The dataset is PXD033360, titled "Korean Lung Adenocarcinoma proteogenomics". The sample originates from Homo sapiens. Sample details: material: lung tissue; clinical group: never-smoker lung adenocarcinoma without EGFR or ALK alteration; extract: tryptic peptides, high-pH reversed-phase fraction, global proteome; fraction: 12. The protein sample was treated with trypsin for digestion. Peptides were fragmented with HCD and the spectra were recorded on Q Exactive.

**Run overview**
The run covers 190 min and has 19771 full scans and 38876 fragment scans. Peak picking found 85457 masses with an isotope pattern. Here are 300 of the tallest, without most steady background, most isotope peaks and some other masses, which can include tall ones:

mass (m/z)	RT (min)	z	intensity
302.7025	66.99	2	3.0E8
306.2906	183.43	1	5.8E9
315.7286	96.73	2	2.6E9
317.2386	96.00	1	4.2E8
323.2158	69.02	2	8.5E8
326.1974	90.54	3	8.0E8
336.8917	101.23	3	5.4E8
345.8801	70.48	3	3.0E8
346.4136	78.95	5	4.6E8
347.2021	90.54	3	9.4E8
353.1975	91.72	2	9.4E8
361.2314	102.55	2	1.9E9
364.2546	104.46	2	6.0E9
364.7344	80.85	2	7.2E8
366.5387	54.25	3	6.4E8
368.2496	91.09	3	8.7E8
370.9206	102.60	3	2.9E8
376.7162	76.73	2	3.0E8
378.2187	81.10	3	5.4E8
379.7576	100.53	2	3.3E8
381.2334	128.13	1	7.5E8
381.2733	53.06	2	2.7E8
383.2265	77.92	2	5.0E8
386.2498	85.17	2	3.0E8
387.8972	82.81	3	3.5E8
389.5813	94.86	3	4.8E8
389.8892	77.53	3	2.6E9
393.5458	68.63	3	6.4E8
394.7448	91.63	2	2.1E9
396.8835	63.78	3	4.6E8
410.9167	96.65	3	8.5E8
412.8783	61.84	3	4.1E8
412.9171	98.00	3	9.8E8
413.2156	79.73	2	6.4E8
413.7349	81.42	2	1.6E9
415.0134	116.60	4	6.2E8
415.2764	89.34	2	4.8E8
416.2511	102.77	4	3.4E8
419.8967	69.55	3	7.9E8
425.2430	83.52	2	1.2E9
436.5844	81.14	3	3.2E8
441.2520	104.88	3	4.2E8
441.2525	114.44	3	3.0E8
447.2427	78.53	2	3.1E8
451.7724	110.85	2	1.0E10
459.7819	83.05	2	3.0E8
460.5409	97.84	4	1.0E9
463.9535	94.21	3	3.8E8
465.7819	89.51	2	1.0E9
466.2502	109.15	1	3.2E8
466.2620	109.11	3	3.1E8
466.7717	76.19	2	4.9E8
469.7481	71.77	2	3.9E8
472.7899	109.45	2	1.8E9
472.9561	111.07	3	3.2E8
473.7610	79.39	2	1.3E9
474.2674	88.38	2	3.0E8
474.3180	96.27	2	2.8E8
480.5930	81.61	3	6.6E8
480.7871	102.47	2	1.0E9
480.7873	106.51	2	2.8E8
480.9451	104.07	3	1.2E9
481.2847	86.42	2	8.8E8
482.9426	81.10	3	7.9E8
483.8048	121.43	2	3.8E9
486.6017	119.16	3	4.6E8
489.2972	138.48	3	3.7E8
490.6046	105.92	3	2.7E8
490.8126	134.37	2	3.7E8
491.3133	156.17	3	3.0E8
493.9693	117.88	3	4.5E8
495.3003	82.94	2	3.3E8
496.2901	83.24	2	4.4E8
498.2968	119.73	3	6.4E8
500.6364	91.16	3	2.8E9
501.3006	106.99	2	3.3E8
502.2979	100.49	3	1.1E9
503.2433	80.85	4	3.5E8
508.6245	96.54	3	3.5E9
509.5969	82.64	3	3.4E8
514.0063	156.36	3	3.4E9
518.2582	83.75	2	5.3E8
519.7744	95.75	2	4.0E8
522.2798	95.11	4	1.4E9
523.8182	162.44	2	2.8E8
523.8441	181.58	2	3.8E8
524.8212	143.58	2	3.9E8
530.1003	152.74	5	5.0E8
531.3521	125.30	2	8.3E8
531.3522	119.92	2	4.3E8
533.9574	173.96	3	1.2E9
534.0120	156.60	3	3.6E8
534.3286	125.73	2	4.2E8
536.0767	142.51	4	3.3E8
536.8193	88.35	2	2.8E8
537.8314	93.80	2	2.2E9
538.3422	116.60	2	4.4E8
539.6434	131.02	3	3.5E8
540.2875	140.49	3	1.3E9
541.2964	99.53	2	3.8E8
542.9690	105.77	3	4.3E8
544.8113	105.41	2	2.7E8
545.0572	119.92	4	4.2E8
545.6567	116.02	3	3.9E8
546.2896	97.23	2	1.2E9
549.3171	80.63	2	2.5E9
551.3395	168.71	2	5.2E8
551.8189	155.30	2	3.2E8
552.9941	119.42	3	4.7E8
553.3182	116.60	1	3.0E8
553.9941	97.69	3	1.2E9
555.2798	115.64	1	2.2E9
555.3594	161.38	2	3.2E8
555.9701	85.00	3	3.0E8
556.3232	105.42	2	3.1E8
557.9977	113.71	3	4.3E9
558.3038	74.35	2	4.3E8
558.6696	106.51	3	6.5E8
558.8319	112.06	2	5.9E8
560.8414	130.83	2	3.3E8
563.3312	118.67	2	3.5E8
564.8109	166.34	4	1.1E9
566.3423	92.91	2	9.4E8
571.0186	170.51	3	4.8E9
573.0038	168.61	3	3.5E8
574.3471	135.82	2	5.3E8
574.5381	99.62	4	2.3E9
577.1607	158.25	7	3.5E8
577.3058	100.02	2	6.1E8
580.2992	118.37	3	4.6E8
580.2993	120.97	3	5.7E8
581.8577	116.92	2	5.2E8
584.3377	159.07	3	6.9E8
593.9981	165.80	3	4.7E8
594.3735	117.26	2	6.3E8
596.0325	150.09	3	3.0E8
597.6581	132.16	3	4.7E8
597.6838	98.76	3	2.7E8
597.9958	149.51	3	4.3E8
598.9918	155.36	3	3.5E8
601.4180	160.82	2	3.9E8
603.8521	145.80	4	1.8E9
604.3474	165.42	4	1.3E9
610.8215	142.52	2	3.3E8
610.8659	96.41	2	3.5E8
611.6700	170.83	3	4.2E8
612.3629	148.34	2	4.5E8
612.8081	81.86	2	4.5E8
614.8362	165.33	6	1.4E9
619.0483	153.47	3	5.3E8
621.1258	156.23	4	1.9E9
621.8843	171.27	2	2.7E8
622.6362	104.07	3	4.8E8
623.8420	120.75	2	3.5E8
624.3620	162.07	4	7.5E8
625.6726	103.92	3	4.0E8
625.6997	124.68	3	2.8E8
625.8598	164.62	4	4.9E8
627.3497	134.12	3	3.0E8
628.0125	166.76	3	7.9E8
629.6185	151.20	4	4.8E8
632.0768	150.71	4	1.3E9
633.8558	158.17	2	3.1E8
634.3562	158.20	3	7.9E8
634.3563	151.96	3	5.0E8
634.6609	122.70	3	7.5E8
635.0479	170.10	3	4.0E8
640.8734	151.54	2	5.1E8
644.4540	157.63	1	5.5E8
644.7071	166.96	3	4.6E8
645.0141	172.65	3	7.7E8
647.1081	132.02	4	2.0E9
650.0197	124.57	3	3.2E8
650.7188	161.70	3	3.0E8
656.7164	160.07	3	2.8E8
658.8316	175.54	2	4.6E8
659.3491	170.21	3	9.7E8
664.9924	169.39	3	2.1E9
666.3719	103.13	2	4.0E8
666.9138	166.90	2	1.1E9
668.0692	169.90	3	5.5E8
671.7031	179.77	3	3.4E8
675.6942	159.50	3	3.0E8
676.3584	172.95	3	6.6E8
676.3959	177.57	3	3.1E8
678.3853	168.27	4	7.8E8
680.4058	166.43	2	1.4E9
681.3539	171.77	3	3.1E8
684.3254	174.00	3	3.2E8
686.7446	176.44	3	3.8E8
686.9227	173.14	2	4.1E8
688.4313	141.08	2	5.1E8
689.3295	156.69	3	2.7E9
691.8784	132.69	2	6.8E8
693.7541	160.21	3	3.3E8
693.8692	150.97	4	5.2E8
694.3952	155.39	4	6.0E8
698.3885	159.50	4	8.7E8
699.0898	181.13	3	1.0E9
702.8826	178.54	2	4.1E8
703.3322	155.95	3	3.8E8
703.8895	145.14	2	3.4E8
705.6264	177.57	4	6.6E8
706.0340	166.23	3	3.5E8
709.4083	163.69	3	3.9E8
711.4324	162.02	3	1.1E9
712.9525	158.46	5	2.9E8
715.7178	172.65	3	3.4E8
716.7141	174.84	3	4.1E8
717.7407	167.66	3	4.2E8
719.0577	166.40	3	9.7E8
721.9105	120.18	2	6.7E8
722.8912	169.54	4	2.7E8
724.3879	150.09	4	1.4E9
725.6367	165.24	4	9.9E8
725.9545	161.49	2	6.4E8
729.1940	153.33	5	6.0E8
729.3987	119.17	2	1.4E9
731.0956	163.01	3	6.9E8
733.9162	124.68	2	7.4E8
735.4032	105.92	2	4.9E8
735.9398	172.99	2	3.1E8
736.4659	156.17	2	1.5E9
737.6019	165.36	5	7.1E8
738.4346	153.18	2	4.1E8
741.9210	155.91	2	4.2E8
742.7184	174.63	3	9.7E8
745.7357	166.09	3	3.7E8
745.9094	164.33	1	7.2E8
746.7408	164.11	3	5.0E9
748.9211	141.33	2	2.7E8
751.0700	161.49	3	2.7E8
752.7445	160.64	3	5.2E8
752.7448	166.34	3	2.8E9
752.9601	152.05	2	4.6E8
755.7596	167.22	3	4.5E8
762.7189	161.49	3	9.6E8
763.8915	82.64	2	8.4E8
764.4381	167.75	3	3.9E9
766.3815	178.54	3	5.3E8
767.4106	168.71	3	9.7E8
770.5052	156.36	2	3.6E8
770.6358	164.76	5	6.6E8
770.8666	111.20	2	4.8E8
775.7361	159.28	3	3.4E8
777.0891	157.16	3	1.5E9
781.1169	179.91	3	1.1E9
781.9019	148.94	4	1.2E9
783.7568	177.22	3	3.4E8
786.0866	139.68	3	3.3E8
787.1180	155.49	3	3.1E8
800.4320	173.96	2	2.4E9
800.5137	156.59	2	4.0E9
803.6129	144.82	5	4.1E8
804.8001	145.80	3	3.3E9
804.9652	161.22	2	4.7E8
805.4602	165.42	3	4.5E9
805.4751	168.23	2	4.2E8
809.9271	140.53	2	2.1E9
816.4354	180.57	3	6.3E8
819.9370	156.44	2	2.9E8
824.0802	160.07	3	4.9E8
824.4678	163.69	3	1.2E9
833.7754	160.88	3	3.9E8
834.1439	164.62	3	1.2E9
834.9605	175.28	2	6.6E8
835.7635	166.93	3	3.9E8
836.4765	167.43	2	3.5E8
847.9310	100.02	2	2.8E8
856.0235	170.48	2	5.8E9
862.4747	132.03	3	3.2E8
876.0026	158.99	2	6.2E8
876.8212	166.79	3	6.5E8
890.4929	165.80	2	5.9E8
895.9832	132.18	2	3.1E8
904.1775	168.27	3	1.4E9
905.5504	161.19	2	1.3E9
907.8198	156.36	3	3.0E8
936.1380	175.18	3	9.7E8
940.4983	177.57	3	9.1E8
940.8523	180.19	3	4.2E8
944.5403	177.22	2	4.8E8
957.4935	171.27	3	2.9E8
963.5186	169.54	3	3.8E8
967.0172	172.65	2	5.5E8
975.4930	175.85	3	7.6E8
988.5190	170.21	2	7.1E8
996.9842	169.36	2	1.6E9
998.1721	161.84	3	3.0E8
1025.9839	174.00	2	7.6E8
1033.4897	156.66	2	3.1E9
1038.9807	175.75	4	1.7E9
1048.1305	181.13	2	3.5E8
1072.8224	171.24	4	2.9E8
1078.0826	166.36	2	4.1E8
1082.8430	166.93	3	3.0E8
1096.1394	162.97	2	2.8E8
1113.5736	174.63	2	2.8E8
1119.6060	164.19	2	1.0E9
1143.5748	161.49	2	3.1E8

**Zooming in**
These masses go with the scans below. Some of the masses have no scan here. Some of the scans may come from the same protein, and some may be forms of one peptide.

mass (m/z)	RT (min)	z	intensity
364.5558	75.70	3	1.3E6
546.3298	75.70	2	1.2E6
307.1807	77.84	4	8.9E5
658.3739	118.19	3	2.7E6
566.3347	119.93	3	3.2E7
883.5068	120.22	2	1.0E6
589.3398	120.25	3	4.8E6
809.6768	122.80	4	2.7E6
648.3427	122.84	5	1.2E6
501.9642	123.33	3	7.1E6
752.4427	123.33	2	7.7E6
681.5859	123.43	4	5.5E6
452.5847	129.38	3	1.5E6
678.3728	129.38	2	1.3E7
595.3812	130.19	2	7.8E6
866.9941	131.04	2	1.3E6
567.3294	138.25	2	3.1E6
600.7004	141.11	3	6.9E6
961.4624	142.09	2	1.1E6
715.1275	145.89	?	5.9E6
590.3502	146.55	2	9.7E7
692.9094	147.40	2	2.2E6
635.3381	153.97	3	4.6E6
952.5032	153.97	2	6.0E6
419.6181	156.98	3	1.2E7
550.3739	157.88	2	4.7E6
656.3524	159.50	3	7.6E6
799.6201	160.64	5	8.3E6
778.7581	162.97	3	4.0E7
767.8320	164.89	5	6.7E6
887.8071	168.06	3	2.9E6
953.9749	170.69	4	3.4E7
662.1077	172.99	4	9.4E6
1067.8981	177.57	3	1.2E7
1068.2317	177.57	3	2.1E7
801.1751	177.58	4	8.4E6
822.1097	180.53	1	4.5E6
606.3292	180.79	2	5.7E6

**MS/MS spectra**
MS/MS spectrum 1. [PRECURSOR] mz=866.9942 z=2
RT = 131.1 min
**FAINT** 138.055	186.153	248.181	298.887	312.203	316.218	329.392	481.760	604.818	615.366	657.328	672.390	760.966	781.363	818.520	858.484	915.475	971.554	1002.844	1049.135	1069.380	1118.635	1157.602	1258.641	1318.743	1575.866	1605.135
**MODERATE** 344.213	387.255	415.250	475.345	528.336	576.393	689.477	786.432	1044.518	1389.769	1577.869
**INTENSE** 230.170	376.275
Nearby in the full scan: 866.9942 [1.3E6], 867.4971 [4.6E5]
Fragment ions:
376.275 → y1 +K[TMT6plex]
475.345 → y2 +V
576.393 → y3 +T
689.477 → y4 +L
818.520 → y5 +E
1118.635 → y8 +GNE
1318.743 → y10 +LS
1389.769 → y11 +A
344.213 → b1 +[TMT6plex]-N
415.250 → b2 +A
528.336 → b3 +L
615.366 → b4 +S
672.390 → b5 +G
786.432 → b6 +N
915.475 → b7 +E
1044.518 → b8 +E
1157.602 → b9 +L
1258.641 → b10 +T
316.218 → a1
387.255 → a2
858.484 → prec-NH3^2
230.170 → whole tag
Top hit: [TMT6plex]-NALSGNEELTVK[TMT6plex]
Confidence: 99%
Next best: none
Source protein: Endoplasmin (HSP90B1, P14625)

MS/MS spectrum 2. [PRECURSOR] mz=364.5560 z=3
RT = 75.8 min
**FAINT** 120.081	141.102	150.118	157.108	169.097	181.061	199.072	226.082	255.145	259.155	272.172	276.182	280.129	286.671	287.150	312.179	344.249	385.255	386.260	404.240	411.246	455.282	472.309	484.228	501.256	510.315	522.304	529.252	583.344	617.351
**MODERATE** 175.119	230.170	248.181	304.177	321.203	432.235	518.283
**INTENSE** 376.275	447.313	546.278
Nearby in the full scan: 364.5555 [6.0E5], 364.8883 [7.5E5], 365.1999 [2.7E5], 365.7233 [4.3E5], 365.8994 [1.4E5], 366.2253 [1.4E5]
Fragment ions:
376.275 → y1 +K[TMT6plex]
447.313 → y2 +A
304.177 → b2 +RF
432.235 → b3 +Q
546.278 → b4 +N
287.150 → b2-NH3
529.252 → b4-NH3
276.182 → a2
404.240 → a3
518.283 → a4
120.081 → immonium F
230.170 → whole tag
Top hit: RFQNVAK[TMT6plex]
Confidence: 99%
Next best: none
Source protein: Endoplasmin (HSP90B1, P14625) (or a close relative)

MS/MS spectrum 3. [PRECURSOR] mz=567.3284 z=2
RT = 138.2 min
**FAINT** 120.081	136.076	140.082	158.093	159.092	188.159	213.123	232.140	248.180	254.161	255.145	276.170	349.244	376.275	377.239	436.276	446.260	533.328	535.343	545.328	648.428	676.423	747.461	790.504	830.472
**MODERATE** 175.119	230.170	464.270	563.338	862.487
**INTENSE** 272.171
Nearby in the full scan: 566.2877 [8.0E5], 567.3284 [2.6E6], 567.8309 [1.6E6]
Fragment ions:
175.119 → y1 +R
272.171 → y2 +P
377.239 → b1 +[TMT6plex]-F
464.270 → b2 +S
563.338 → b3 +V
676.423 → b4 +I
747.461 → b5 +A
862.487 → b6 +D
158.093 → y1-NH3
254.161 → y2-H2O
255.145 → y2-NH3
446.260 → b2-H2O
545.328 → b3-H2O
349.244 → a1
436.276 → a2
535.343 → a3
648.428 → a4
120.081 → immonium F
230.170 → whole tag
Top hit: [TMT6plex]-FSVIADPR
Confidence: 99%
Next best: none
Source protein: Endoplasmin (HSP90B1, P14625)

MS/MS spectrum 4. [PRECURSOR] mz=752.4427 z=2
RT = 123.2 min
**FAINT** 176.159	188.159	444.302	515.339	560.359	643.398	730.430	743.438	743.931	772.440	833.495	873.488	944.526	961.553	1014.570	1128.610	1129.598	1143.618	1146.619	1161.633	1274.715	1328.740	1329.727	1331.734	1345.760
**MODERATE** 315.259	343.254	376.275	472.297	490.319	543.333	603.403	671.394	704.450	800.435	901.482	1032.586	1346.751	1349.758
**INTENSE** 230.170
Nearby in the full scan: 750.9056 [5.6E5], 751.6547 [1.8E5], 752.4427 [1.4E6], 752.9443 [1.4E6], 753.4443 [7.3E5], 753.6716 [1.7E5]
Fragment ions:
376.275 → y1 +K[TMT6plex]
490.319 → y2 +N
603.403 → y3 +L
704.450 → y4 +T
833.495 → y5 +E
961.553 → y6 +Q
1032.586 → y7 +A
1161.633 → y8 +E
343.254 → b1 +[TMT6plex]-L
472.297 → b2 +E
543.333 → b3 +A
671.394 → b4 +Q
800.435 → b5 +E
901.482 → b6 +T
1014.570 → b7 +L
1128.610 → b8 +N
944.526 → y6-NH3
1143.618 → y8-H2O
315.259 → a1
444.302 → a2
515.339 → a3
643.398 → a4
772.440 → a5
873.488 → a6
743.438 → prec-H2O^2
743.931 → prec-NH3^2
230.170 → whole tag
Top hit: [TMT6plex]-LEAQETLNK[TMT6plex]
Confidence: 99%
Next best: none
Source protein: Golgi integral membrane protein 4 (GOLIM4, O00461)

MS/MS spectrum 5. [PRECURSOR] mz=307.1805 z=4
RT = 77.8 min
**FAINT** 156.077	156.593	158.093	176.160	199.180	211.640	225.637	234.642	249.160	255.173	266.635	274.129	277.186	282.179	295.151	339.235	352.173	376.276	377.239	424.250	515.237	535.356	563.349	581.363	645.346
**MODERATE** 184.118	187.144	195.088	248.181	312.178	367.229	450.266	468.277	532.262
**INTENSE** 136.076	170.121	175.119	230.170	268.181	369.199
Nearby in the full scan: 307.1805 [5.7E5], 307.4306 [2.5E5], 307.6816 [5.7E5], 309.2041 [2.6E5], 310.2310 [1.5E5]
Fragment ions:
175.119 → y1 +R
312.178 → y2 +H
156.593 → y2^2
369.199 → y3 +G
532.262 → y4 +Y
266.635 → y4^2
645.346 → y5 +L
367.229 → b1 +[TMT6plex]-H
184.118 → b1^2
468.277 → b2 +T
234.642 → b2^2
581.363 → b3 +L
158.093 → y1-NH3
295.151 → y2-NH3
352.173 → y3-NH3
515.237 → y4-NH3
450.266 → b2-H2O
225.637 → b2-H2O^2
563.349 → b3-H2O
282.179 → b3-H2O^2
339.235 → a1
195.088 → internal-GH
136.076 → immonium Y
230.170 → whole tag
Top hit: [TMT6plex]-HTLLYGHR
Confidence: 99%
Next best: none
Source protein: Galectin-8 (LGALS8, O00214)

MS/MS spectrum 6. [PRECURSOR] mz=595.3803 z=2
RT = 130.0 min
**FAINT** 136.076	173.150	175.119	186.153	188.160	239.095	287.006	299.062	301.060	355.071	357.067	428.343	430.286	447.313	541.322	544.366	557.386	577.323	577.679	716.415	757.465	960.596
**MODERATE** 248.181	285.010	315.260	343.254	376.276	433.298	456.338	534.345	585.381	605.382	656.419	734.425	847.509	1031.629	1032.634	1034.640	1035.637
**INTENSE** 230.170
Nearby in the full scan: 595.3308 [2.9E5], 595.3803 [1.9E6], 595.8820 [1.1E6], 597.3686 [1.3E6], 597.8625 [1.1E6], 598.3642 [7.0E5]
Fragment ions:
376.276 → y1 +K[TMT6plex]
433.298 → y2 +G
534.345 → y3 +T
605.382 → y4 +A
734.425 → y5 +E
847.509 → y6 +L
343.254 → b1 +[TMT6plex]-L
456.338 → b2 +L
585.381 → b3 +E
656.419 → b4 +A
757.465 → b5 +T
716.415 → y5-H2O
315.260 → a1
428.343 → a2
557.386 → a3
230.170 → whole tag
Top hit: [TMT6plex]-LLEATGK[TMT6plex]
Confidence: 99%
Next best: none
Source protein: Apolipoprotein B receptor (APOBR, Q0VD83) (or a close relative)

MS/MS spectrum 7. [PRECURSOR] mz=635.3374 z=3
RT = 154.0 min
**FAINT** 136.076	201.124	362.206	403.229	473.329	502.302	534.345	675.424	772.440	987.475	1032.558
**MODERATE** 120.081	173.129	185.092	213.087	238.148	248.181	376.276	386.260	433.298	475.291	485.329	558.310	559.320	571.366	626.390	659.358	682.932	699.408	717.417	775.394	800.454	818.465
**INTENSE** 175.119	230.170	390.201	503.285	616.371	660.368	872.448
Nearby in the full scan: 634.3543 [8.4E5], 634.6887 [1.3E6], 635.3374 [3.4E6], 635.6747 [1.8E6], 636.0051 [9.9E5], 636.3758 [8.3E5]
Fragment ions:
175.119 → y1 +R
403.229 → y3 +ID
502.302 → y4 +V
559.320 → y5 +G
660.368 → y6 +T
775.394 → y7 +D
872.448 → y8 +P
987.475 → y9 +D
390.201 → b1 +[TMT6plex]-C[Carbamidomethyl]
503.285 → b2 +I
616.371 → b3 +L
717.417 → b4 +T
818.465 → b5 +T
1032.558 → b7 +VD
699.408 → b4-H2O
800.454 → b5-H2O
362.206 → a1
475.291 → a2
173.129 → internal-TV-CO
185.092 → internal-DP-CO
201.124 → internal-TV
213.087 → internal-DP
230.170 → whole tag
Top hit: [TMT6plex]-C[Carbamidomethyl]ILTTVDPDTGVIDR
Confidence: 99%
Next best: none
Source protein: Mitochondrial amidoxime reducing component 2 (MTARC2, Q969Z3)

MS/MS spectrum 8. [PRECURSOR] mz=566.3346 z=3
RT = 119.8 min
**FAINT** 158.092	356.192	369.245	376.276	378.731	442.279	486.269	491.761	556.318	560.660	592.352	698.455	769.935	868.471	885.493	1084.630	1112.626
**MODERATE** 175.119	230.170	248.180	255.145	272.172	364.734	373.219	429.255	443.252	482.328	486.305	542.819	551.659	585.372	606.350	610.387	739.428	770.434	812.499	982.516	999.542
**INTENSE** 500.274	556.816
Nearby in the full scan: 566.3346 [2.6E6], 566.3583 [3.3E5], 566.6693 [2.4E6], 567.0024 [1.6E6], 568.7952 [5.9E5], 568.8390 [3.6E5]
Fragment ions:
175.119 → y1 +R
272.172 → y2 +P
373.219 → y3 +T
486.305 → y4 +I
585.372 → y5 +V
698.455 → y6 +L
812.499 → y7 +N
378.731 → b4^2
885.493 → b5 +E
443.252 → b5^2
999.542 → b6 +N
500.274 → b6^2
1112.626 → b7 +L
556.816 → b7^2
606.350 → b8^2 +V
158.092 → y1-NH3
255.145 → y2-NH3
356.192 → y3-NH3
482.328 → b2-NH3
610.387 → b3-NH3
739.428 → b4-NH3
868.471 → b5-NH3
982.516 → b6-NH3
491.761 → b6-NH3^2
1084.630 → a7
560.660 → prec-NH3^3
230.170 → whole tag
Top hit: [TMT6plex]-RLQEENLVITPR
Confidence: 99%
Next best: none
Source protein: Villin-1 (VIL1, P09327)

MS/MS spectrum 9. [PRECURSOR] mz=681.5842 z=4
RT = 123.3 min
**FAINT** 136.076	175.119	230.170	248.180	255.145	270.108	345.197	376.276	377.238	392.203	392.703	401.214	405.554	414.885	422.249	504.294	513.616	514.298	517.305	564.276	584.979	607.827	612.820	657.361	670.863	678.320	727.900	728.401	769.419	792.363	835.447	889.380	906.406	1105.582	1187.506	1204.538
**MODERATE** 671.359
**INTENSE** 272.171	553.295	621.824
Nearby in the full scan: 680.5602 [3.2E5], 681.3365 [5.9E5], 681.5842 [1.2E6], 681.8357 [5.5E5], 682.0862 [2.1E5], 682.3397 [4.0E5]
Fragment ions:
175.119 → y1 +R
272.171 → y2 +P
401.214 → y3 +E
564.276 → y4 +Y
678.320 → y5 +N
792.363 → y6 +N
906.406 → y7 +N
345.197 → b1 +[TMT6plex]-D
422.249 → b5^2
1105.582 → b7 +FD
553.295 → b7^2
621.824 → b8^2 +H
414.885 → b8^3
671.359 → b9^2 +V
727.900 → b10^2 +I
835.447 → b12^2 +TN
255.145 → y2-NH3
889.380 → y7-NH3
1204.538 → y10-CH4SO
612.820 → b8-H2O^2
769.419 → b11-H2O^2
136.076 → immonium Y
230.170 → whole tag
728.401 → b10^2 M+1
Top hit: [TMT6plex]-DQTIRFDHVITNM[Oxidation]NNNYEPR picked at isotope +1
Confidence: 98%
Next best: none
Source protein: Complement C1q subcomponent subunit B (C1QB, P02746)

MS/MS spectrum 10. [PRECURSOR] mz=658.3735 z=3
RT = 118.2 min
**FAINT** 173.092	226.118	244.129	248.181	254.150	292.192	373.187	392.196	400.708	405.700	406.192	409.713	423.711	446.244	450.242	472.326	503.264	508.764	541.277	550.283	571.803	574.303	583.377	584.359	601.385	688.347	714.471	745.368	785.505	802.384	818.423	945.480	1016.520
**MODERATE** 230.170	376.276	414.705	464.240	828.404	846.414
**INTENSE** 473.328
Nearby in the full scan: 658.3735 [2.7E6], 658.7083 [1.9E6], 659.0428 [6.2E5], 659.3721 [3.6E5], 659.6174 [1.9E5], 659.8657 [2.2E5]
Fragment ions:
376.276 → y1 +K[TMT6plex]
473.328 → y2 +P
601.385 → y3 +Q
714.471 → y4 +I
785.505 → y5 +A
446.244 → b2 +[TMT6plex]-SE
503.264 → b3 +G
574.303 → b4 +A
688.347 → b5 +N
745.368 → b6 +G
846.414 → b7 +T
945.480 → b8 +V
1016.520 → b9 +A
583.377 → y3-H2O
584.359 → y3-NH3
828.404 → b7-H2O
818.423 → a7
173.092 → internal-AT
226.118 → internal-QP
244.129 → internal-ATA
230.170 → whole tag
Top hit: [TMT6plex]-SEGANGTVATAAIQPK[TMT6plex]
Confidence: 99%
Next best: none
Source protein: SH3 domain-containing kinase-binding protein 1 (SH3KBP1, Q96B97)

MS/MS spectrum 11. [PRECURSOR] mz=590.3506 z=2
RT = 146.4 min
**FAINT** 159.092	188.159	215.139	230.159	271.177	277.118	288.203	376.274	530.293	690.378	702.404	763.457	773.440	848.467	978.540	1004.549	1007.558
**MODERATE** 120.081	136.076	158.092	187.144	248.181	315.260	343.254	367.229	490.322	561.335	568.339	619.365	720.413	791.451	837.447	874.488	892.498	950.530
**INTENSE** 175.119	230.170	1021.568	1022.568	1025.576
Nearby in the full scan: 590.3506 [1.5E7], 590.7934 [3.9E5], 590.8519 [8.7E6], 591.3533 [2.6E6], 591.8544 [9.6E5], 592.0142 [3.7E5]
Fragment ions:
175.119 → y1 +R
288.203 → y2 +L
561.335 → y5 +TAT
690.378 → y6 +E
837.447 → y7 +F
343.254 → b1 +[TMT6plex]-L
490.322 → b2 +F
619.365 → b3 +E
720.413 → b4 +T
791.451 → b5 +A
892.498 → b6 +T
158.092 → y1-NH3
271.177 → y2-NH3
702.404 → b4-H2O
773.440 → b5-H2O
874.488 → b6-H2O
315.260 → a1
763.457 → a5
187.144 → internal-TL-CO
215.139 → internal-TL
277.118 → internal-FE
120.081 → immonium F
230.170 → whole tag
Top hit: [TMT6plex]-LFETATLR
Confidence: 99%
Next best: none
Source protein: Endoplasmin (HSP90B1, P14625)

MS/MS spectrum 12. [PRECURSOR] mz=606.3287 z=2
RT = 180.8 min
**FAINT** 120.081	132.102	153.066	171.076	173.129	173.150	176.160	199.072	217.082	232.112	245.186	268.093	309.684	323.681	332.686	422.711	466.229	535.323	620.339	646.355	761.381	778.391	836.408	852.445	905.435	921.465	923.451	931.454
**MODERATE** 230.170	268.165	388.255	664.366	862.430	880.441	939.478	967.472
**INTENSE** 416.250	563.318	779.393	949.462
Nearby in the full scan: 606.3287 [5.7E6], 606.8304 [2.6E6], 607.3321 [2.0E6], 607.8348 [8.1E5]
Fragment ions:
132.102 → y1 +I
245.186 → y2 +I
416.250 → b1 +[TMT6plex]-W
563.318 → b2 +F
664.366 → b3 +T
779.393 → b4 +D
880.441 → b5 +T
967.472 → b6 +S
778.391 → y7-H2O
646.355 → b3-H2O
761.381 → b4-H2O
862.430 → b5-H2O
949.462 → b6-H2O
388.255 → a1
535.323 → a2
852.445 → a5
939.478 → a6
199.072 → internal-TD-H2O
217.082 → internal-TD
120.081 → immonium F
230.170 → whole tag
Top hit: [TMT6plex]-WFTDTSII
Confidence: 99%
Next best: none
Source protein: Guanine nucleotide-binding protein G(i) subunit alpha-2 (GNAI2, P04899) (or a close relative)

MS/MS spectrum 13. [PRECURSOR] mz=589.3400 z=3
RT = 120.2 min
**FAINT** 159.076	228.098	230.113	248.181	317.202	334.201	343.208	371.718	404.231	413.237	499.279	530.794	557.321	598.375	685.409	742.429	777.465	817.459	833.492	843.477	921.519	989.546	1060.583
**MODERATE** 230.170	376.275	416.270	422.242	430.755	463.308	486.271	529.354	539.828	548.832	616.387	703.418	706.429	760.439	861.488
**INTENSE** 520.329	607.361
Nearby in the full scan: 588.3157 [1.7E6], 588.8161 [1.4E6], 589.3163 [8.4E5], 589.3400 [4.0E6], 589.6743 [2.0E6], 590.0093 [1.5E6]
Fragment ions:
376.275 → y1 +K[TMT6plex]
463.308 → y2 +S
520.329 → y3 +G
607.361 → y4 +S
706.429 → y5 +V
777.465 → y6 +A
317.202 → b1 +[TMT6plex]-S
416.270 → b2 +V
529.354 → b3 +L
616.387 → b4 +S
703.418 → b5 +S
760.439 → b6 +G
861.488 → b7 +T
989.546 → b8 +Q
1060.583 → b9 +A
598.375 → b4-H2O
685.409 → b5-H2O
742.429 → b6-H2O
843.477 → b7-H2O
833.492 → a7
159.076 → internal-GT
230.113 → internal-TQ
230.170 → whole tag
Top hit: [TMT6plex]-SVLSSGTQAVSGSK[TMT6plex]
Confidence: 99%
Next best: none
Source protein: Methylosome protein WDR77 (WDR77, Q9BQA1)

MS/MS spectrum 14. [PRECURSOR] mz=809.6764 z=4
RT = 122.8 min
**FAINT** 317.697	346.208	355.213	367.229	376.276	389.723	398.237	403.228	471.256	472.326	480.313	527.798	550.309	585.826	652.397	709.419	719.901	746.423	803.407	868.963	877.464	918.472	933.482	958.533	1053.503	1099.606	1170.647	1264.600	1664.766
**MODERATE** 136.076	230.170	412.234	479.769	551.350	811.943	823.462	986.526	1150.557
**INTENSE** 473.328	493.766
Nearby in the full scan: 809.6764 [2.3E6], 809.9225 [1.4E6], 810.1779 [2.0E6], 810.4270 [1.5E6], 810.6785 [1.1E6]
Fragment ions:
376.276 → y1 +K[TMT6plex]
473.328 → y2 +P
746.423 → y5 +ASD
918.472 → y7 +GD
719.901 → y9^2 +YK[TMT6plex]
811.943 → y11^2 +PS
868.963 → y12^2 +N
933.482 → y13^2 +E
367.229 → b1 +[TMT6plex]-H
480.313 → b2 +L
551.350 → b3 +A
652.397 → b4 +T
709.419 → b5 +G
355.213 → b5^2
823.462 → b6 +N
412.234 → b6^2
986.526 → b7 +Y
493.766 → b7^2
1099.606 → b8 +L
550.309 → b8^2
1170.647 → b9 +A
585.826 → b9^2
317.697 → b4-H2O^2
346.208 → b5-H2O^2
403.228 → b6-H2O^2
958.533 → a7
877.464 → internal-PSYK[TMT6plex]GD
136.076 → immonium Y
230.170 → whole tag
Top hit: [TMT6plex]-HLATGNYLAAEENPSYK[TMT6plex]GDASDPK[TMT6plex]
Confidence: 99%
Next best: none
Source protein: Inositol 1,4,5-trisphosphate-gated calcium channel ITPR3 (ITPR3, Q14573)

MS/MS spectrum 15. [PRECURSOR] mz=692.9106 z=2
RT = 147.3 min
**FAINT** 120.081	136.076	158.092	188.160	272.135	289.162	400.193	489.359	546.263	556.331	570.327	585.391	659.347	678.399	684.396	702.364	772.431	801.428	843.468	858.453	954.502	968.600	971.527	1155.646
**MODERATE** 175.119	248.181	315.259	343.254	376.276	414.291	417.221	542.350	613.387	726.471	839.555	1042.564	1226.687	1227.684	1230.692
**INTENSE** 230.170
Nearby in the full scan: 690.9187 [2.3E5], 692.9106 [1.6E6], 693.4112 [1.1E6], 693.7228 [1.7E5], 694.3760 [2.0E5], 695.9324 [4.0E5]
Fragment ions:
175.119 → y1 +R
289.162 → y3 +GG
417.221 → y4 +Q
546.263 → y5 +E
659.347 → y6 +L
772.431 → y7 +L
843.468 → y8 +A
971.527 → y9 +Q
1042.564 → y10 +A
343.254 → b1 +[TMT6plex]-L
414.291 → b2 +A
542.350 → b3 +Q
613.387 → b4 +A
726.471 → b5 +L
839.555 → b6 +L
968.600 → b7 +E
158.092 → y1-NH3
272.135 → y3-NH3
400.193 → y4-NH3
954.502 → y9-NH3
315.259 → a1
585.391 → a4
684.396 → prec-NH3^2
230.170 → whole tag
Top hit: [TMT6plex]-LAQALLEQGGR
Confidence: 99%
Next best: none
Source protein: Ankyrin repeat and LEM domain-containing protein 2 (ANKLE2, Q86XL3)

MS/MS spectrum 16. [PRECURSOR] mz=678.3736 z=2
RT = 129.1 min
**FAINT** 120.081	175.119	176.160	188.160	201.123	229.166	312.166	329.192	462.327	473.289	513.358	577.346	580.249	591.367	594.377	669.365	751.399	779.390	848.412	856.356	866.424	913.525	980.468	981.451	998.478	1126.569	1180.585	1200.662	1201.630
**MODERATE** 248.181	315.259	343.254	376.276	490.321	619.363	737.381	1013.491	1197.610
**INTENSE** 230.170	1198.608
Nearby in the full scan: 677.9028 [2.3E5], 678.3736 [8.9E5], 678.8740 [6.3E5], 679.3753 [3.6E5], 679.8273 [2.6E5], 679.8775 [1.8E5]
Fragment ions:
376.276 → y1 +K[TMT6plex]
577.346 → y3 +SN
737.381 → y4 +C[Carbamidomethyl]
1013.491 → y6 +FE
343.254 → b1 +[TMT6plex]-L
490.321 → b2 +F
619.363 → b3 +E
779.390 → b4 +C[Carbamidomethyl]
866.424 → b5 +S
980.468 → b6 +N
473.289 → y2-NH3
848.412 → b5-H2O
315.259 → a1
462.327 → a2
591.367 → a3
751.399 → a4
669.365 → prec-H2O^2
120.081 → immonium F
230.170 → whole tag
Top hit: [TMT6plex]-LFEC[Carbamidomethyl]SNK[TMT6plex]
Confidence: 99%
Next best: none
Source protein: Villin-1 (VIL1, P09327) (or a close relative)

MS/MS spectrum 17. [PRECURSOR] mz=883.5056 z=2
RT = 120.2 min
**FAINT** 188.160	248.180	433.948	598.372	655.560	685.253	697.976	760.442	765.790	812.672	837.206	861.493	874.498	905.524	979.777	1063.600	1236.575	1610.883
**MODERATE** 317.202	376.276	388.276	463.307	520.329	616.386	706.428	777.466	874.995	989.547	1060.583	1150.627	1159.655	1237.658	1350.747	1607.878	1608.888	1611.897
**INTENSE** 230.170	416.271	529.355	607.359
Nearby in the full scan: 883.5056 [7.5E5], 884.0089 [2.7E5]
The same neutral mass as scan 13, at another charge and at about the same time. Recurring here: scan 13's b8, b9, y1, y2, y3, y4, y5 and y6.
Fragment ions:
376.276 → y1 +K[TMT6plex]
463.307 → y2 +S
520.329 → y3 +G
607.359 → y4 +S
706.428 → y5 +V
777.466 → y6 +A
905.524 → y7 +Q
1063.600 → y9 +GT
1150.627 → y10 +S
1237.658 → y11 +S
1350.747 → y12 +L
317.202 → b1 +[TMT6plex]-S
416.271 → b2 +V
529.355 → b3 +L
616.386 → b4 +S
760.442 → b6 +SG
861.493 → b7 +T
989.547 → b8 +Q
1060.583 → b9 +A
1159.655 → b10 +V
598.372 → b4-H2O
388.276 → a2
874.498 → prec-H2O^2
874.995 → prec-NH3^2
230.170 → whole tag
Top hit: [TMT6plex]-SVLSSGTQAVSGSK[TMT6plex]
Confidence: 99%
Next best: none
Source protein: Methylosome protein WDR77 (WDR77, Q9BQA1)

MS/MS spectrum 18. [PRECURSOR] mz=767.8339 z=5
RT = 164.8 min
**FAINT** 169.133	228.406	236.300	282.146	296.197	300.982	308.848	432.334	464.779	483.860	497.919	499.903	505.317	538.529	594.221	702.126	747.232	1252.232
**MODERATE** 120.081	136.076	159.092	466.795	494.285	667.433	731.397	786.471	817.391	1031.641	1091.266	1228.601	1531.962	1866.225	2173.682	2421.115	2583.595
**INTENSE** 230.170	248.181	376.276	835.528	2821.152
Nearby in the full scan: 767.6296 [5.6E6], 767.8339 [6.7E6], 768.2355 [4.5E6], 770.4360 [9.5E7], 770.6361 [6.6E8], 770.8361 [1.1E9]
Fragment ions: no ion series assigned
Top hit: unassigned

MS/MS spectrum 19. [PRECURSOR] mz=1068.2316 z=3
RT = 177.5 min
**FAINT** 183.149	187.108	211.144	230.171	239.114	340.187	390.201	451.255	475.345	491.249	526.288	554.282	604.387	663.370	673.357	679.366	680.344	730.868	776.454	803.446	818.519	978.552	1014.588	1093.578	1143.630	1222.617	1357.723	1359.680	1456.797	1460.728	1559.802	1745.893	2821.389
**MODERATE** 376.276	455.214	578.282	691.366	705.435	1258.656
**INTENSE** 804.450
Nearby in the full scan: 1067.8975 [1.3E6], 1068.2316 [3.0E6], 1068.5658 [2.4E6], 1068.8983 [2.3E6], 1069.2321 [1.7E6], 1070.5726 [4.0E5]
Fragment ions:
376.276 → y1 +K[TMT6plex]
475.345 → y2 +V
604.387 → y3 +E
705.435 → y4 +T
818.519 → y5 +I
978.552 → y6 +C[Carbamidomethyl]
1093.578 → y7 +D
1222.617 → y8 +E
1359.680 → y9 +H
680.344 → y9^2
1460.728 → y10 +T
730.868 → y10^2
1559.802 → y11 +V
1745.893 → y13 +SV
390.201 → b1 +[TMT6plex]-C[Carbamidomethyl]
491.249 → b2 +T
578.282 → b3 +S
691.366 → b4 +L
804.450 → b5 +L
1014.588 → b7 +PL
1143.630 → b8 +E
1258.656 → b9 +D
1357.723 → b10 +V
1456.797 → b11 +V
673.357 → b4-H2O
663.370 → a4
776.454 → a5
183.149 → internal-LP-CO
187.108 → internal-VS
211.144 → internal-LP
239.114 → internal-TH
340.187 → internal-PLE
455.214 → internal-PLED
554.282 → internal-PLEDV
230.171 → whole tag
Top hit: [TMT6plex]-C[Carbamidomethyl]TSLLPLEDVVSVVTHEDC[Carbamidomethyl]ITEVK[TMT6plex] picked at isotope +1
Confidence: 99%
Next best: none
Source protein: Inositol 1,4,5-trisphosphate-gated calcium channel ITPR3 (ITPR3, Q14573)

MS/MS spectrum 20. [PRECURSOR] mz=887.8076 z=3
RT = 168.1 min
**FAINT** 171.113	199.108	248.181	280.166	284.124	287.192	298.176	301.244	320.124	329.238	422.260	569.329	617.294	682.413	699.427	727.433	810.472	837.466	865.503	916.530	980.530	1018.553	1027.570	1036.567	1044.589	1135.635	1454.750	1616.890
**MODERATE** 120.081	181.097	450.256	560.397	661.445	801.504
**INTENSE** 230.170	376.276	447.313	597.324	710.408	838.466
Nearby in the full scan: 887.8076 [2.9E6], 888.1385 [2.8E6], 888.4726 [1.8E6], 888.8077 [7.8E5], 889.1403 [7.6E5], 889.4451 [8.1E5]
Fragment ions:
376.276 → y1 +K[TMT6plex]
447.313 → y2 +A
560.397 → y3 +I
661.445 → y4 +T
865.503 → y6 +GM[Oxidation]
980.530 → y7 +D
287.192 → b1 +[TMT6plex]-G
450.256 → b2 +Y
597.324 → b3 +F
710.408 → b4 +I
838.466 → b5 +Q
1036.567 → b7 +PT
1135.635 → b8 +V
1454.750 → b11 +FGD
801.504 → y6-CH4SO
916.530 → y7-CH4SO
1044.589 → y8-CH4SO
1018.553 → b7-H2O
422.260 → a2
569.329 → a3
682.413 → a4
810.472 → a5
171.113 → internal-PT-CO
181.097 → internal-PT-H2O
199.108 → internal-PT
280.166 → internal-PTV-H2O
298.176 → internal-PTV
320.124 → internal-FGD
617.294 → internal-PTVFGD
120.081 → immonium F
230.170 → whole tag
Top hit: [TMT6plex]-GYFIQPTVFGDVQDGM[Oxidation]TIAK[TMT6plex]
Confidence: 99%
Next best: none
Source protein: Aldehyde dehydrogenase, mitochondrial (ALDH2, P05091)

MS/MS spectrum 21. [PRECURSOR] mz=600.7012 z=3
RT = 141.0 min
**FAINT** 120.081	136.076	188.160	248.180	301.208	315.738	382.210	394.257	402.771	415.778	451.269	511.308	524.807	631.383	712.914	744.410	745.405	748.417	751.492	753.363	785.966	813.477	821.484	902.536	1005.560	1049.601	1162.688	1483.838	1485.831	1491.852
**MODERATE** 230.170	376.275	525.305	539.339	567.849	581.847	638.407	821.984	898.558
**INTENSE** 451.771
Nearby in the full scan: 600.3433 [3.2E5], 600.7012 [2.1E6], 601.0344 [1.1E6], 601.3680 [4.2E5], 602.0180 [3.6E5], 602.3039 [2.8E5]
Fragment ions:
376.275 → y1 +K[TMT6plex]
539.339 → y2 +Y
638.407 → y3 +V
751.492 → y4 +L
898.558 → y5 +F
301.208 → b1 +[TMT6plex]-A
394.257 → b3^2 +K[TMT6plex]E
902.536 → b4 +D
451.771 → b4^2
1049.601 → b5 +F
525.305 → b5^2
1162.688 → b6 +L
581.847 → b6^2
631.383 → b7^2 +V
712.914 → b8^2 +Y
120.081 → immonium F
136.076 → immonium Y
230.170 → whole tag
Top hit: [TMT6plex]-AK[TMT6plex]EDFLVYK[TMT6plex]
Confidence: 99%
Next best: none
Source protein: Golgi integral membrane protein 4 (GOLIM4, O00461)

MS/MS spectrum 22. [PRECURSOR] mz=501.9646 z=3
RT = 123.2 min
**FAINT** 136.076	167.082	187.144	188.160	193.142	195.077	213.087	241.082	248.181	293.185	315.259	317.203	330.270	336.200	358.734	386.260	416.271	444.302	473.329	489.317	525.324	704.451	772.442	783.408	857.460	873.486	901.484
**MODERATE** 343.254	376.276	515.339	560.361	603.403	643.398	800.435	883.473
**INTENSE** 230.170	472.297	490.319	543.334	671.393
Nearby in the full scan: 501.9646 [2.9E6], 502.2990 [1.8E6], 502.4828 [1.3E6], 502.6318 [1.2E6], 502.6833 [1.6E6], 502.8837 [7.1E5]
The same neutral mass as scan 4, at another charge and at about the same time. The peaks in common include that scan's b3, b4, b5, b6, y1, y2, y3 and y4.
Fragment ions:
376.276 → y1 +K[TMT6plex]
490.319 → y2 +N
603.403 → y3 +L
704.451 → y4 +T
343.254 → b1 +[TMT6plex]-L
472.297 → b2 +E
543.334 → b3 +A
671.393 → b4 +Q
800.435 → b5 +E
901.484 → b6 +T
525.324 → b3-H2O
783.408 → b5-NH3
883.473 → b6-H2O
315.259 → a1
444.302 → a2
515.339 → a3
643.398 → a4
772.442 → a5
873.486 → a6
230.170 → whole tag
Top hit: [TMT6plex]-LEAQETLNK[TMT6plex]
Confidence: 99%
Next best: none
Source protein: Golgi integral membrane protein 4 (GOLIM4, O00461)

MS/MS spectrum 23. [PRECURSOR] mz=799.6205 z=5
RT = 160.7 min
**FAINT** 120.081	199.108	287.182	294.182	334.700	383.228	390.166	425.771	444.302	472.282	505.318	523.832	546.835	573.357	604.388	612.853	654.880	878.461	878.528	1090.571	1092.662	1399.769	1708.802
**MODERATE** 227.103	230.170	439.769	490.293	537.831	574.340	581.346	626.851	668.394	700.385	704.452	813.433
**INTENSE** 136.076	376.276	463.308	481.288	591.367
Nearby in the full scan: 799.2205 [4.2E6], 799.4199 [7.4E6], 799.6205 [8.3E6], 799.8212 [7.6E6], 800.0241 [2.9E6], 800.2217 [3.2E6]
Fragment ions:
376.276 → y1 +K[TMT6plex]
463.308 → y2 +S
591.367 → y3 +Q
704.452 → y4 +I
444.302 → b2 +[TMT6plex]-IT
668.394 → b4 +HS
334.700 → b4^2
383.228 → b5^2 +P
878.528 → b6 +L
439.769 → b6^2
490.293 → b7^2 +T
1092.662 → b8 +I
546.835 → b8^2
626.851 → b9^2 +C[Carbamidomethyl]
1399.769 → b10 +F
700.385 → b10^2
813.433 → b12^2 +PE
573.357 → y3-H2O
574.340 → y3-NH3
287.182 → y3-H2O^2
481.288 → b7-H2O^2
537.831 → b8-H2O^2
199.108 → internal-PE-CO
227.103 → internal-PE
390.166 → internal-PEY
120.081 → immonium F
136.076 → immonium Y
230.170 → whole tag
Top hit: [TMT6plex]-ITHSPLTIC[Carbamidomethyl]FPEYTGANK[TMT6plex]YDEAASYIQSK[TMT6plex] picked at isotope +2
Confidence: 85%
Next best: [TMT6plex]-ITHSPLTIC[Carbamidomethyl]FPEYTGAN[Deamidated]K[TMT6plex]YDEAASYIQSK[TMT6plex] picked at isotope +1, 5%
A deamidated peptide is hard to tell from a heavier isotope of the unmodified one.
Source protein: Guanine nucleotide-binding protein G(i) subunit alpha-2 (GNAI2, P04899)

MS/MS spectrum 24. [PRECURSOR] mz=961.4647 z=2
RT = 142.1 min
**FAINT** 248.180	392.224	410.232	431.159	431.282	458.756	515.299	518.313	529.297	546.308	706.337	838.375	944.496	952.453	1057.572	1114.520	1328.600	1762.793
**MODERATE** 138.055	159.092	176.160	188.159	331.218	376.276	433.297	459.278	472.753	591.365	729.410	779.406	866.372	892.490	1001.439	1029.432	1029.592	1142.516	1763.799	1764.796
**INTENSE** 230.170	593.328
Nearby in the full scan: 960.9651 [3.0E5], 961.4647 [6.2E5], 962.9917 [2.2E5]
Fragment ions:
376.276 → y1 +K[TMT6plex]
433.297 → y2 +G
593.328 → y3 +C[Carbamidomethyl]
779.406 → y4 +W
892.490 → y5 +L
331.218 → b1 +[TMT6plex]-T
459.278 → b2 +Q
546.308 → b3 +S
706.337 → b4 +C[Carbamidomethyl]
866.372 → b5 +C[Carbamidomethyl]
1029.432 → b6 +Y
1142.516 → b7 +L
1328.600 → b8 +W
431.282 → a2
518.313 → a3
838.375 → a5
1001.439 → a6
1114.520 → a7
952.453 → prec-NH3^2
159.092 → immonium W
230.170 → whole tag
Top hit: [TMT6plex]-TQSC[Carbamidomethyl]C[Carbamidomethyl]YLWC[Carbamidomethyl]GK[TMT6plex] picked at isotope +1
Confidence: 99%
Next best: none
Source protein: Villin-1 (VIL1, P09327)

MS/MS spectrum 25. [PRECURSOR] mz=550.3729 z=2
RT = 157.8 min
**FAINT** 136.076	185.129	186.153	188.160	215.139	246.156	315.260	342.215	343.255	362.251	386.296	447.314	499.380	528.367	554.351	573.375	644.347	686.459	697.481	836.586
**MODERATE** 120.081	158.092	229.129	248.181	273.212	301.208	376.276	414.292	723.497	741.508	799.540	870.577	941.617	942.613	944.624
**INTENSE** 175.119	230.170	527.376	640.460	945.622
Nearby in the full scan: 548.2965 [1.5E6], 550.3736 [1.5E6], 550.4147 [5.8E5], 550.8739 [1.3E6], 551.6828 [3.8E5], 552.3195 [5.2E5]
Fragment ions:
175.119 → y1 +R
246.156 → y2 +A
573.375 → y5 +LTL
686.459 → y6 +I
799.540 → y7 +L
301.208 → b1 +[TMT6plex]-A
414.292 → b2 +L
527.376 → b3 +I
640.460 → b4 +L
741.508 → b5 +T
158.092 → y1-NH3
229.129 → y2-NH3
342.215 → y3-NH3
723.497 → b5-H2O
836.586 → b6-H2O
273.212 → a1
386.296 → a2
499.380 → a3
185.129 → internal-LA
215.139 → internal-LT
230.170 → whole tag
Top hit: [TMT6plex]-ALILTLAR
Confidence: 99%
Next best: none
Source protein: Mediator of RNA polymerase II transcription subunit 23 (MED23, Q9ULK4)

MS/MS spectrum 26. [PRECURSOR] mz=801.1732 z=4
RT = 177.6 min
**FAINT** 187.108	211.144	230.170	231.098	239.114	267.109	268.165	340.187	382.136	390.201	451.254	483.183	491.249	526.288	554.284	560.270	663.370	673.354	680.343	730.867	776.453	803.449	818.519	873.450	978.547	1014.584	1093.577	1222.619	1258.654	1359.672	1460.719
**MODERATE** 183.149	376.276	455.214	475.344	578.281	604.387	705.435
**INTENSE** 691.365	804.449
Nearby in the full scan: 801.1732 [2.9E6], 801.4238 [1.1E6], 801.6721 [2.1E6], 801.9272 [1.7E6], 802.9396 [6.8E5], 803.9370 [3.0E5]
Fragment ions:
376.276 → y1 +K[TMT6plex]
475.344 → y2 +V
604.387 → y3 +E
705.435 → y4 +T
818.519 → y5 +I
978.547 → y6 +C[Carbamidomethyl]
1093.577 → y7 +D
1222.619 → y8 +E
1359.672 → y9 +H
680.343 → y9^2
1460.719 → y10 +T
730.867 → y10^2
873.450 → y13^2 +SVV
390.201 → b1 +[TMT6plex]-C[Carbamidomethyl]
491.249 → b2 +T
578.281 → b3 +S
691.365 → b4 +L
804.449 → b5 +L
1014.584 → b7 +PL
1258.654 → b9 +ED
560.270 → b3-H2O
673.354 → b4-H2O
663.370 → a4
776.453 → a5
183.149 → internal-LP-CO
187.108 → internal-VS
211.144 → internal-LP
231.098 → internal-TE
239.114 → internal-TH
267.109 → internal-HE
340.187 → internal-PLE
382.136 → internal-HED
455.214 → internal-PLED
483.183 → internal-THED
554.284 → internal-PLEDV
230.170 → whole tag
Top hit: [TMT6plex]-C[Carbamidomethyl]TSLLPLEDVVSVVTHEDC[Carbamidomethyl]ITEVK[TMT6plex]
Confidence: 99%
Next best: none
Source protein: Inositol 1,4,5-trisphosphate-gated calcium channel ITPR3 (ITPR3, Q14573)

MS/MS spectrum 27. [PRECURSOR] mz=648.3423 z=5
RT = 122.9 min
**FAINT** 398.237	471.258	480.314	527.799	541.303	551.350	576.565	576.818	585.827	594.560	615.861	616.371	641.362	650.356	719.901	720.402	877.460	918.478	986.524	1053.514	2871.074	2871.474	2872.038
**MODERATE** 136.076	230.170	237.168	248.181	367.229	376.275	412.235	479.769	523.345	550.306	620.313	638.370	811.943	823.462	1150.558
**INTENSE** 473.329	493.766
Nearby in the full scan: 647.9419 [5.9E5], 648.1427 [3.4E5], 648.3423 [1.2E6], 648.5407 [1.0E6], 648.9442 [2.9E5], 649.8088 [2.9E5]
Fragment ions:
376.275 → y1 +K[TMT6plex]
473.329 → y2 +P
237.168 → y2^2
918.478 → y7
638.370 → y8^2 +K[TMT6plex]
719.901 → y9^2 +Y
811.943 → y11^2 +PS
367.229 → b1 +[TMT6plex]-H
480.314 → b2 +L
551.350 → b3 +A
823.462 → b6 +TGN
412.235 → b6^2
986.524 → b7 +Y
493.766 → b7^2
550.306 → b8^2 +L
585.827 → b9^2 +A
541.303 → b8-H2O^2
576.818 → b9-H2O^2
877.460 → internal-PSYK[TMT6plex]GD
136.076 → immonium Y
230.170 → whole tag
720.402 → y9^2 M+1
Top hit: [TMT6plex]-HLATGNYLAAEENPSYK[TMT6plex]GDASDPK[TMT6plex] picked at isotope +2
Confidence: 90%
Next best: [TMT6plex]-HLATGNYLAAEEN[Deamidated]PSYK[TMT6plex]GDASDPK[TMT6plex] picked at isotope +1, 10%
A deamidated peptide is hard to tell from a heavier isotope of the unmodified one.
Source protein: Inositol 1,4,5-trisphosphate-gated calcium channel ITPR3 (ITPR3, Q14573)

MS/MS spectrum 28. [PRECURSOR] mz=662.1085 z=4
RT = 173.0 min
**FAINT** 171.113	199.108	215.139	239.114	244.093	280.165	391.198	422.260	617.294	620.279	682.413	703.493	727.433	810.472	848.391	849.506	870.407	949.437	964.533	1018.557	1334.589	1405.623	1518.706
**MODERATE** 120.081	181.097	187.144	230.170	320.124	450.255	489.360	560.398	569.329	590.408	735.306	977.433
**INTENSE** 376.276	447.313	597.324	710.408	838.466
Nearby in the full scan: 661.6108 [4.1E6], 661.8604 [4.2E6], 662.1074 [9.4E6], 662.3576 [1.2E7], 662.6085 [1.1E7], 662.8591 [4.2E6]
Compared with scan 20, this peptide measures about 16.00 Da lighter. Recurring here: scan 20's b2, b3, b4, b5, y1, y2 and y3. Shifted by that mass: that scan's y6 to 849.506, y7 to 964.533.
Fragment ions:
376.276 → y1 +K[TMT6plex]
447.313 → y2 +A
560.398 → y3 +I
849.506 → y6 +GMT
964.533 → y7 +D
450.255 → b2 +[TMT6plex]-GY
597.324 → b3 +F
710.408 → b4 +I
838.466 → b5 +Q
1018.557 → b7-H2O
422.260 → a2
569.329 → a3
682.413 → a4
810.472 → a5
171.113 → internal-PT-CO
181.097 → internal-PT-H2O
187.144 → internal-TI-CO
199.108 → internal-PT
215.139 → internal-TI
244.093 → internal-QD
320.124 → internal-FGD
617.294 → internal-PTVFGD
120.081 → immonium F
230.170 → whole tag
Top hit: [TMT6plex]-GYFIQPTVFGDVQDGMTIAK[TMT6plex]
Confidence: 90%
Next best: none
Source protein: Aldehyde dehydrogenase, mitochondrial (ALDH2, P05091)

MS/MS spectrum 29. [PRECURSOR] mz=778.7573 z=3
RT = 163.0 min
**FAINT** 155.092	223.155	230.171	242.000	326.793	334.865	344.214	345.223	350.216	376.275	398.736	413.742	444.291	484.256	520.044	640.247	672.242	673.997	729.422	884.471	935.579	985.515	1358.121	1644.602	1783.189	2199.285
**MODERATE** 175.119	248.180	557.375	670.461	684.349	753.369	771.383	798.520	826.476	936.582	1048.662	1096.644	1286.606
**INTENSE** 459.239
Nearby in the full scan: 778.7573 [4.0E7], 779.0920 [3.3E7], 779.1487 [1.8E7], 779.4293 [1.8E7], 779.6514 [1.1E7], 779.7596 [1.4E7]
Fragment ions:
175.119 → y1 +R
345.223 → y3 +VA
444.291 → y4 +V
557.375 → y5 +L
670.461 → y6 +L
798.520 → y7 +Q
935.579 → y8 +H
1048.662 → y9 +L
344.214 → b1 +[TMT6plex]-N
459.239 → b2 +D
684.349 → b4 +PQ
771.383 → b5 +S
884.471 → b6 +I
985.515 → b7 +T
1286.606 → b10 +ADD
753.369 → b5-H2O
230.171 → whole tag
936.582 → y8 M+1
Top hit: [TMT6plex]-NDPQSITADDLHQLLVVAR
Confidence: 99%
Next best: none
Source protein: Mini-chromosome maintenance complex-binding protein (MCMBP, Q9BTE3)

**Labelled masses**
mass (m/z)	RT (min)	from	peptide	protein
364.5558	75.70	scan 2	RFQNVAK[TMT6plex]	HSP90B1 (or a close relative)
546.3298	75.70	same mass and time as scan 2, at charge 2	RFQNVAK[TMT6plex]	HSP90B1 (or a close relative)
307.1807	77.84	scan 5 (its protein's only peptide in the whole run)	[TMT6plex]-HTLLYGHR	LGALS8 (rests on one peptide)
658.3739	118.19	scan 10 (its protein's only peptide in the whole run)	[TMT6plex]-SEGANGTVATAAIQPK[TMT6plex]	SH3KBP1 (rests on one peptide)
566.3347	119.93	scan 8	[TMT6plex]-RLQEENLVITPR	VIL1
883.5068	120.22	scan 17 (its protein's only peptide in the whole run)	[TMT6plex]-SVLSSGTQAVSGSK[TMT6plex]	WDR77 (rests on one peptide)
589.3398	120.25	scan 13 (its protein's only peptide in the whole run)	[TMT6plex]-SVLSSGTQAVSGSK[TMT6plex]	WDR77 (rests on one peptide)
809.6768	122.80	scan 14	[TMT6plex]-HLATGNYLAAEENPSYK[TMT6plex]GDASDPK[TMT6plex]	ITPR3
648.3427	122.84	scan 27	[TMT6plex]-HLATGNYLAAEENPSYK[TMT6plex]GDASDPK[TMT6plex] picked at isotope +2	ITPR3
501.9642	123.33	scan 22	[TMT6plex]-LEAQETLNK[TMT6plex]	GOLIM4
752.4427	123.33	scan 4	[TMT6plex]-LEAQETLNK[TMT6plex]	GOLIM4
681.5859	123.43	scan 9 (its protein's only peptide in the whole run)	[TMT6plex]-DQTIRFDHVITNM[Oxidation]NNNYEPR picked at isotope +1	C1QB (rests on one peptide)
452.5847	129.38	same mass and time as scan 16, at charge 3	[TMT6plex]-LFEC[Carbamidomethyl]SNK[TMT6plex]	VIL1 (or a close relative)
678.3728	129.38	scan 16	[TMT6plex]-LFEC[Carbamidomethyl]SNK[TMT6plex]	VIL1 (or a close relative)
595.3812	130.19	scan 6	[TMT6plex]-LLEATGK[TMT6plex]	APOBR (or a close relative)
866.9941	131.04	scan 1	[TMT6plex]-NALSGNEELTVK[TMT6plex]	HSP90B1
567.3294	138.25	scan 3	[TMT6plex]-FSVIADPR	HSP90B1
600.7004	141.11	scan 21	[TMT6plex]-AK[TMT6plex]EDFLVYK[TMT6plex]	GOLIM4
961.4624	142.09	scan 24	[TMT6plex]-TQSC[Carbamidomethyl]C[Carbamidomethyl]YLWC[Carbamidomethyl]GK[TMT6plex] picked at isotope +1	VIL1
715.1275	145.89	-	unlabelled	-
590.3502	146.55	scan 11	[TMT6plex]-LFETATLR	HSP90B1
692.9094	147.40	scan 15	[TMT6plex]-LAQALLEQGGR	ANKLE2
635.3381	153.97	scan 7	[TMT6plex]-C[Carbamidomethyl]ILTTVDPDTGVIDR	MTARC2
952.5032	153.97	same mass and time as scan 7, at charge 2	[TMT6plex]-C[Carbamidomethyl]ILTTVDPDTGVIDR	MTARC2
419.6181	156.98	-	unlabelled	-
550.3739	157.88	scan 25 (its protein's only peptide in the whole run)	[TMT6plex]-ALILTLAR	MED23 (rests on one peptide)
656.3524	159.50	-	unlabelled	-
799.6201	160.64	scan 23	[TMT6plex]-ITHSPLTIC[Carbamidomethyl]FPEYTGANK[TMT6plex]YDEAASYIQSK[TMT6plex] picked at isotope +2	GNAI2
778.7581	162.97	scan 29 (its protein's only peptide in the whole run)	[TMT6plex]-NDPQSITADDLHQLLVVAR	MCMBP (rests on one peptide)
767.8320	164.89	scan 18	unlabelled	-
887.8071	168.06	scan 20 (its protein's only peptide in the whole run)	[TMT6plex]-GYFIQPTVFGDVQDGM[Oxidation]TIAK[TMT6plex]	ALDH2 (rests on one peptide)
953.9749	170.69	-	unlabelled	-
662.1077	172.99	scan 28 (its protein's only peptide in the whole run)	[TMT6plex]-GYFIQPTVFGDVQDGMTIAK[TMT6plex]	ALDH2 (rests on one peptide)
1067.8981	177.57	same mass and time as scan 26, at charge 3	[TMT6plex]-C[Carbamidomethyl]TSLLPLEDVVSVVTHEDC[Carbamidomethyl]ITEVK[TMT6plex]	ITPR3
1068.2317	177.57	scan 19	[TMT6plex]-C[Carbamidomethyl]TSLLPLEDVVSVVTHEDC[Carbamidomethyl]ITEVK[TMT6plex] picked at isotope +1	ITPR3
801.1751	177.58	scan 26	[TMT6plex]-C[Carbamidomethyl]TSLLPLEDVVSVVTHEDC[Carbamidomethyl]ITEVK[TMT6plex]	ITPR3
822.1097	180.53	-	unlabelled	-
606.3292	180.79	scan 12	[TMT6plex]-WFTDTSII	GNAI2 (or a close relative)

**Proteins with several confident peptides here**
- Scans 1, 2, 3 and 11: 4 peptides of Endoplasmin (HSP90B1, P14625). These scans cover residues 124-135, 230-237, 587-593 and 717-724 of its 803 residues. 1 of the peptides could also come from a close relative.
- Scans 4, 21 and 22: 2 peptides of Golgi integral membrane protein 4 (GOLIM4, O00461). These scans cover residues 85-102 of its 696 residues.
- Scans 8, 16 and 24: 3 peptides of Villin-1 (VIL1, P09327). These scans cover residues 550-560 and 609-627 of its 827 residues. 1 of the peptides could also come from a close relative.
- Scans 12 and 23: 2 peptides of Guanine nucleotide-binding protein G(i) subunit alpha-2 (GNAI2, P04899). These scans cover residues 259-266 and 279-307 of its 355 residues. 1 of the peptides could also come from a close relative.
- Scans 14, 19, 26 and 27: 2 peptides of Inositol 1,4,5-trisphosphate-gated calcium channel ITPR3 (ITPR3, Q14573). These scans cover residues 308-331 and 1387-1410 of its 2671 residues.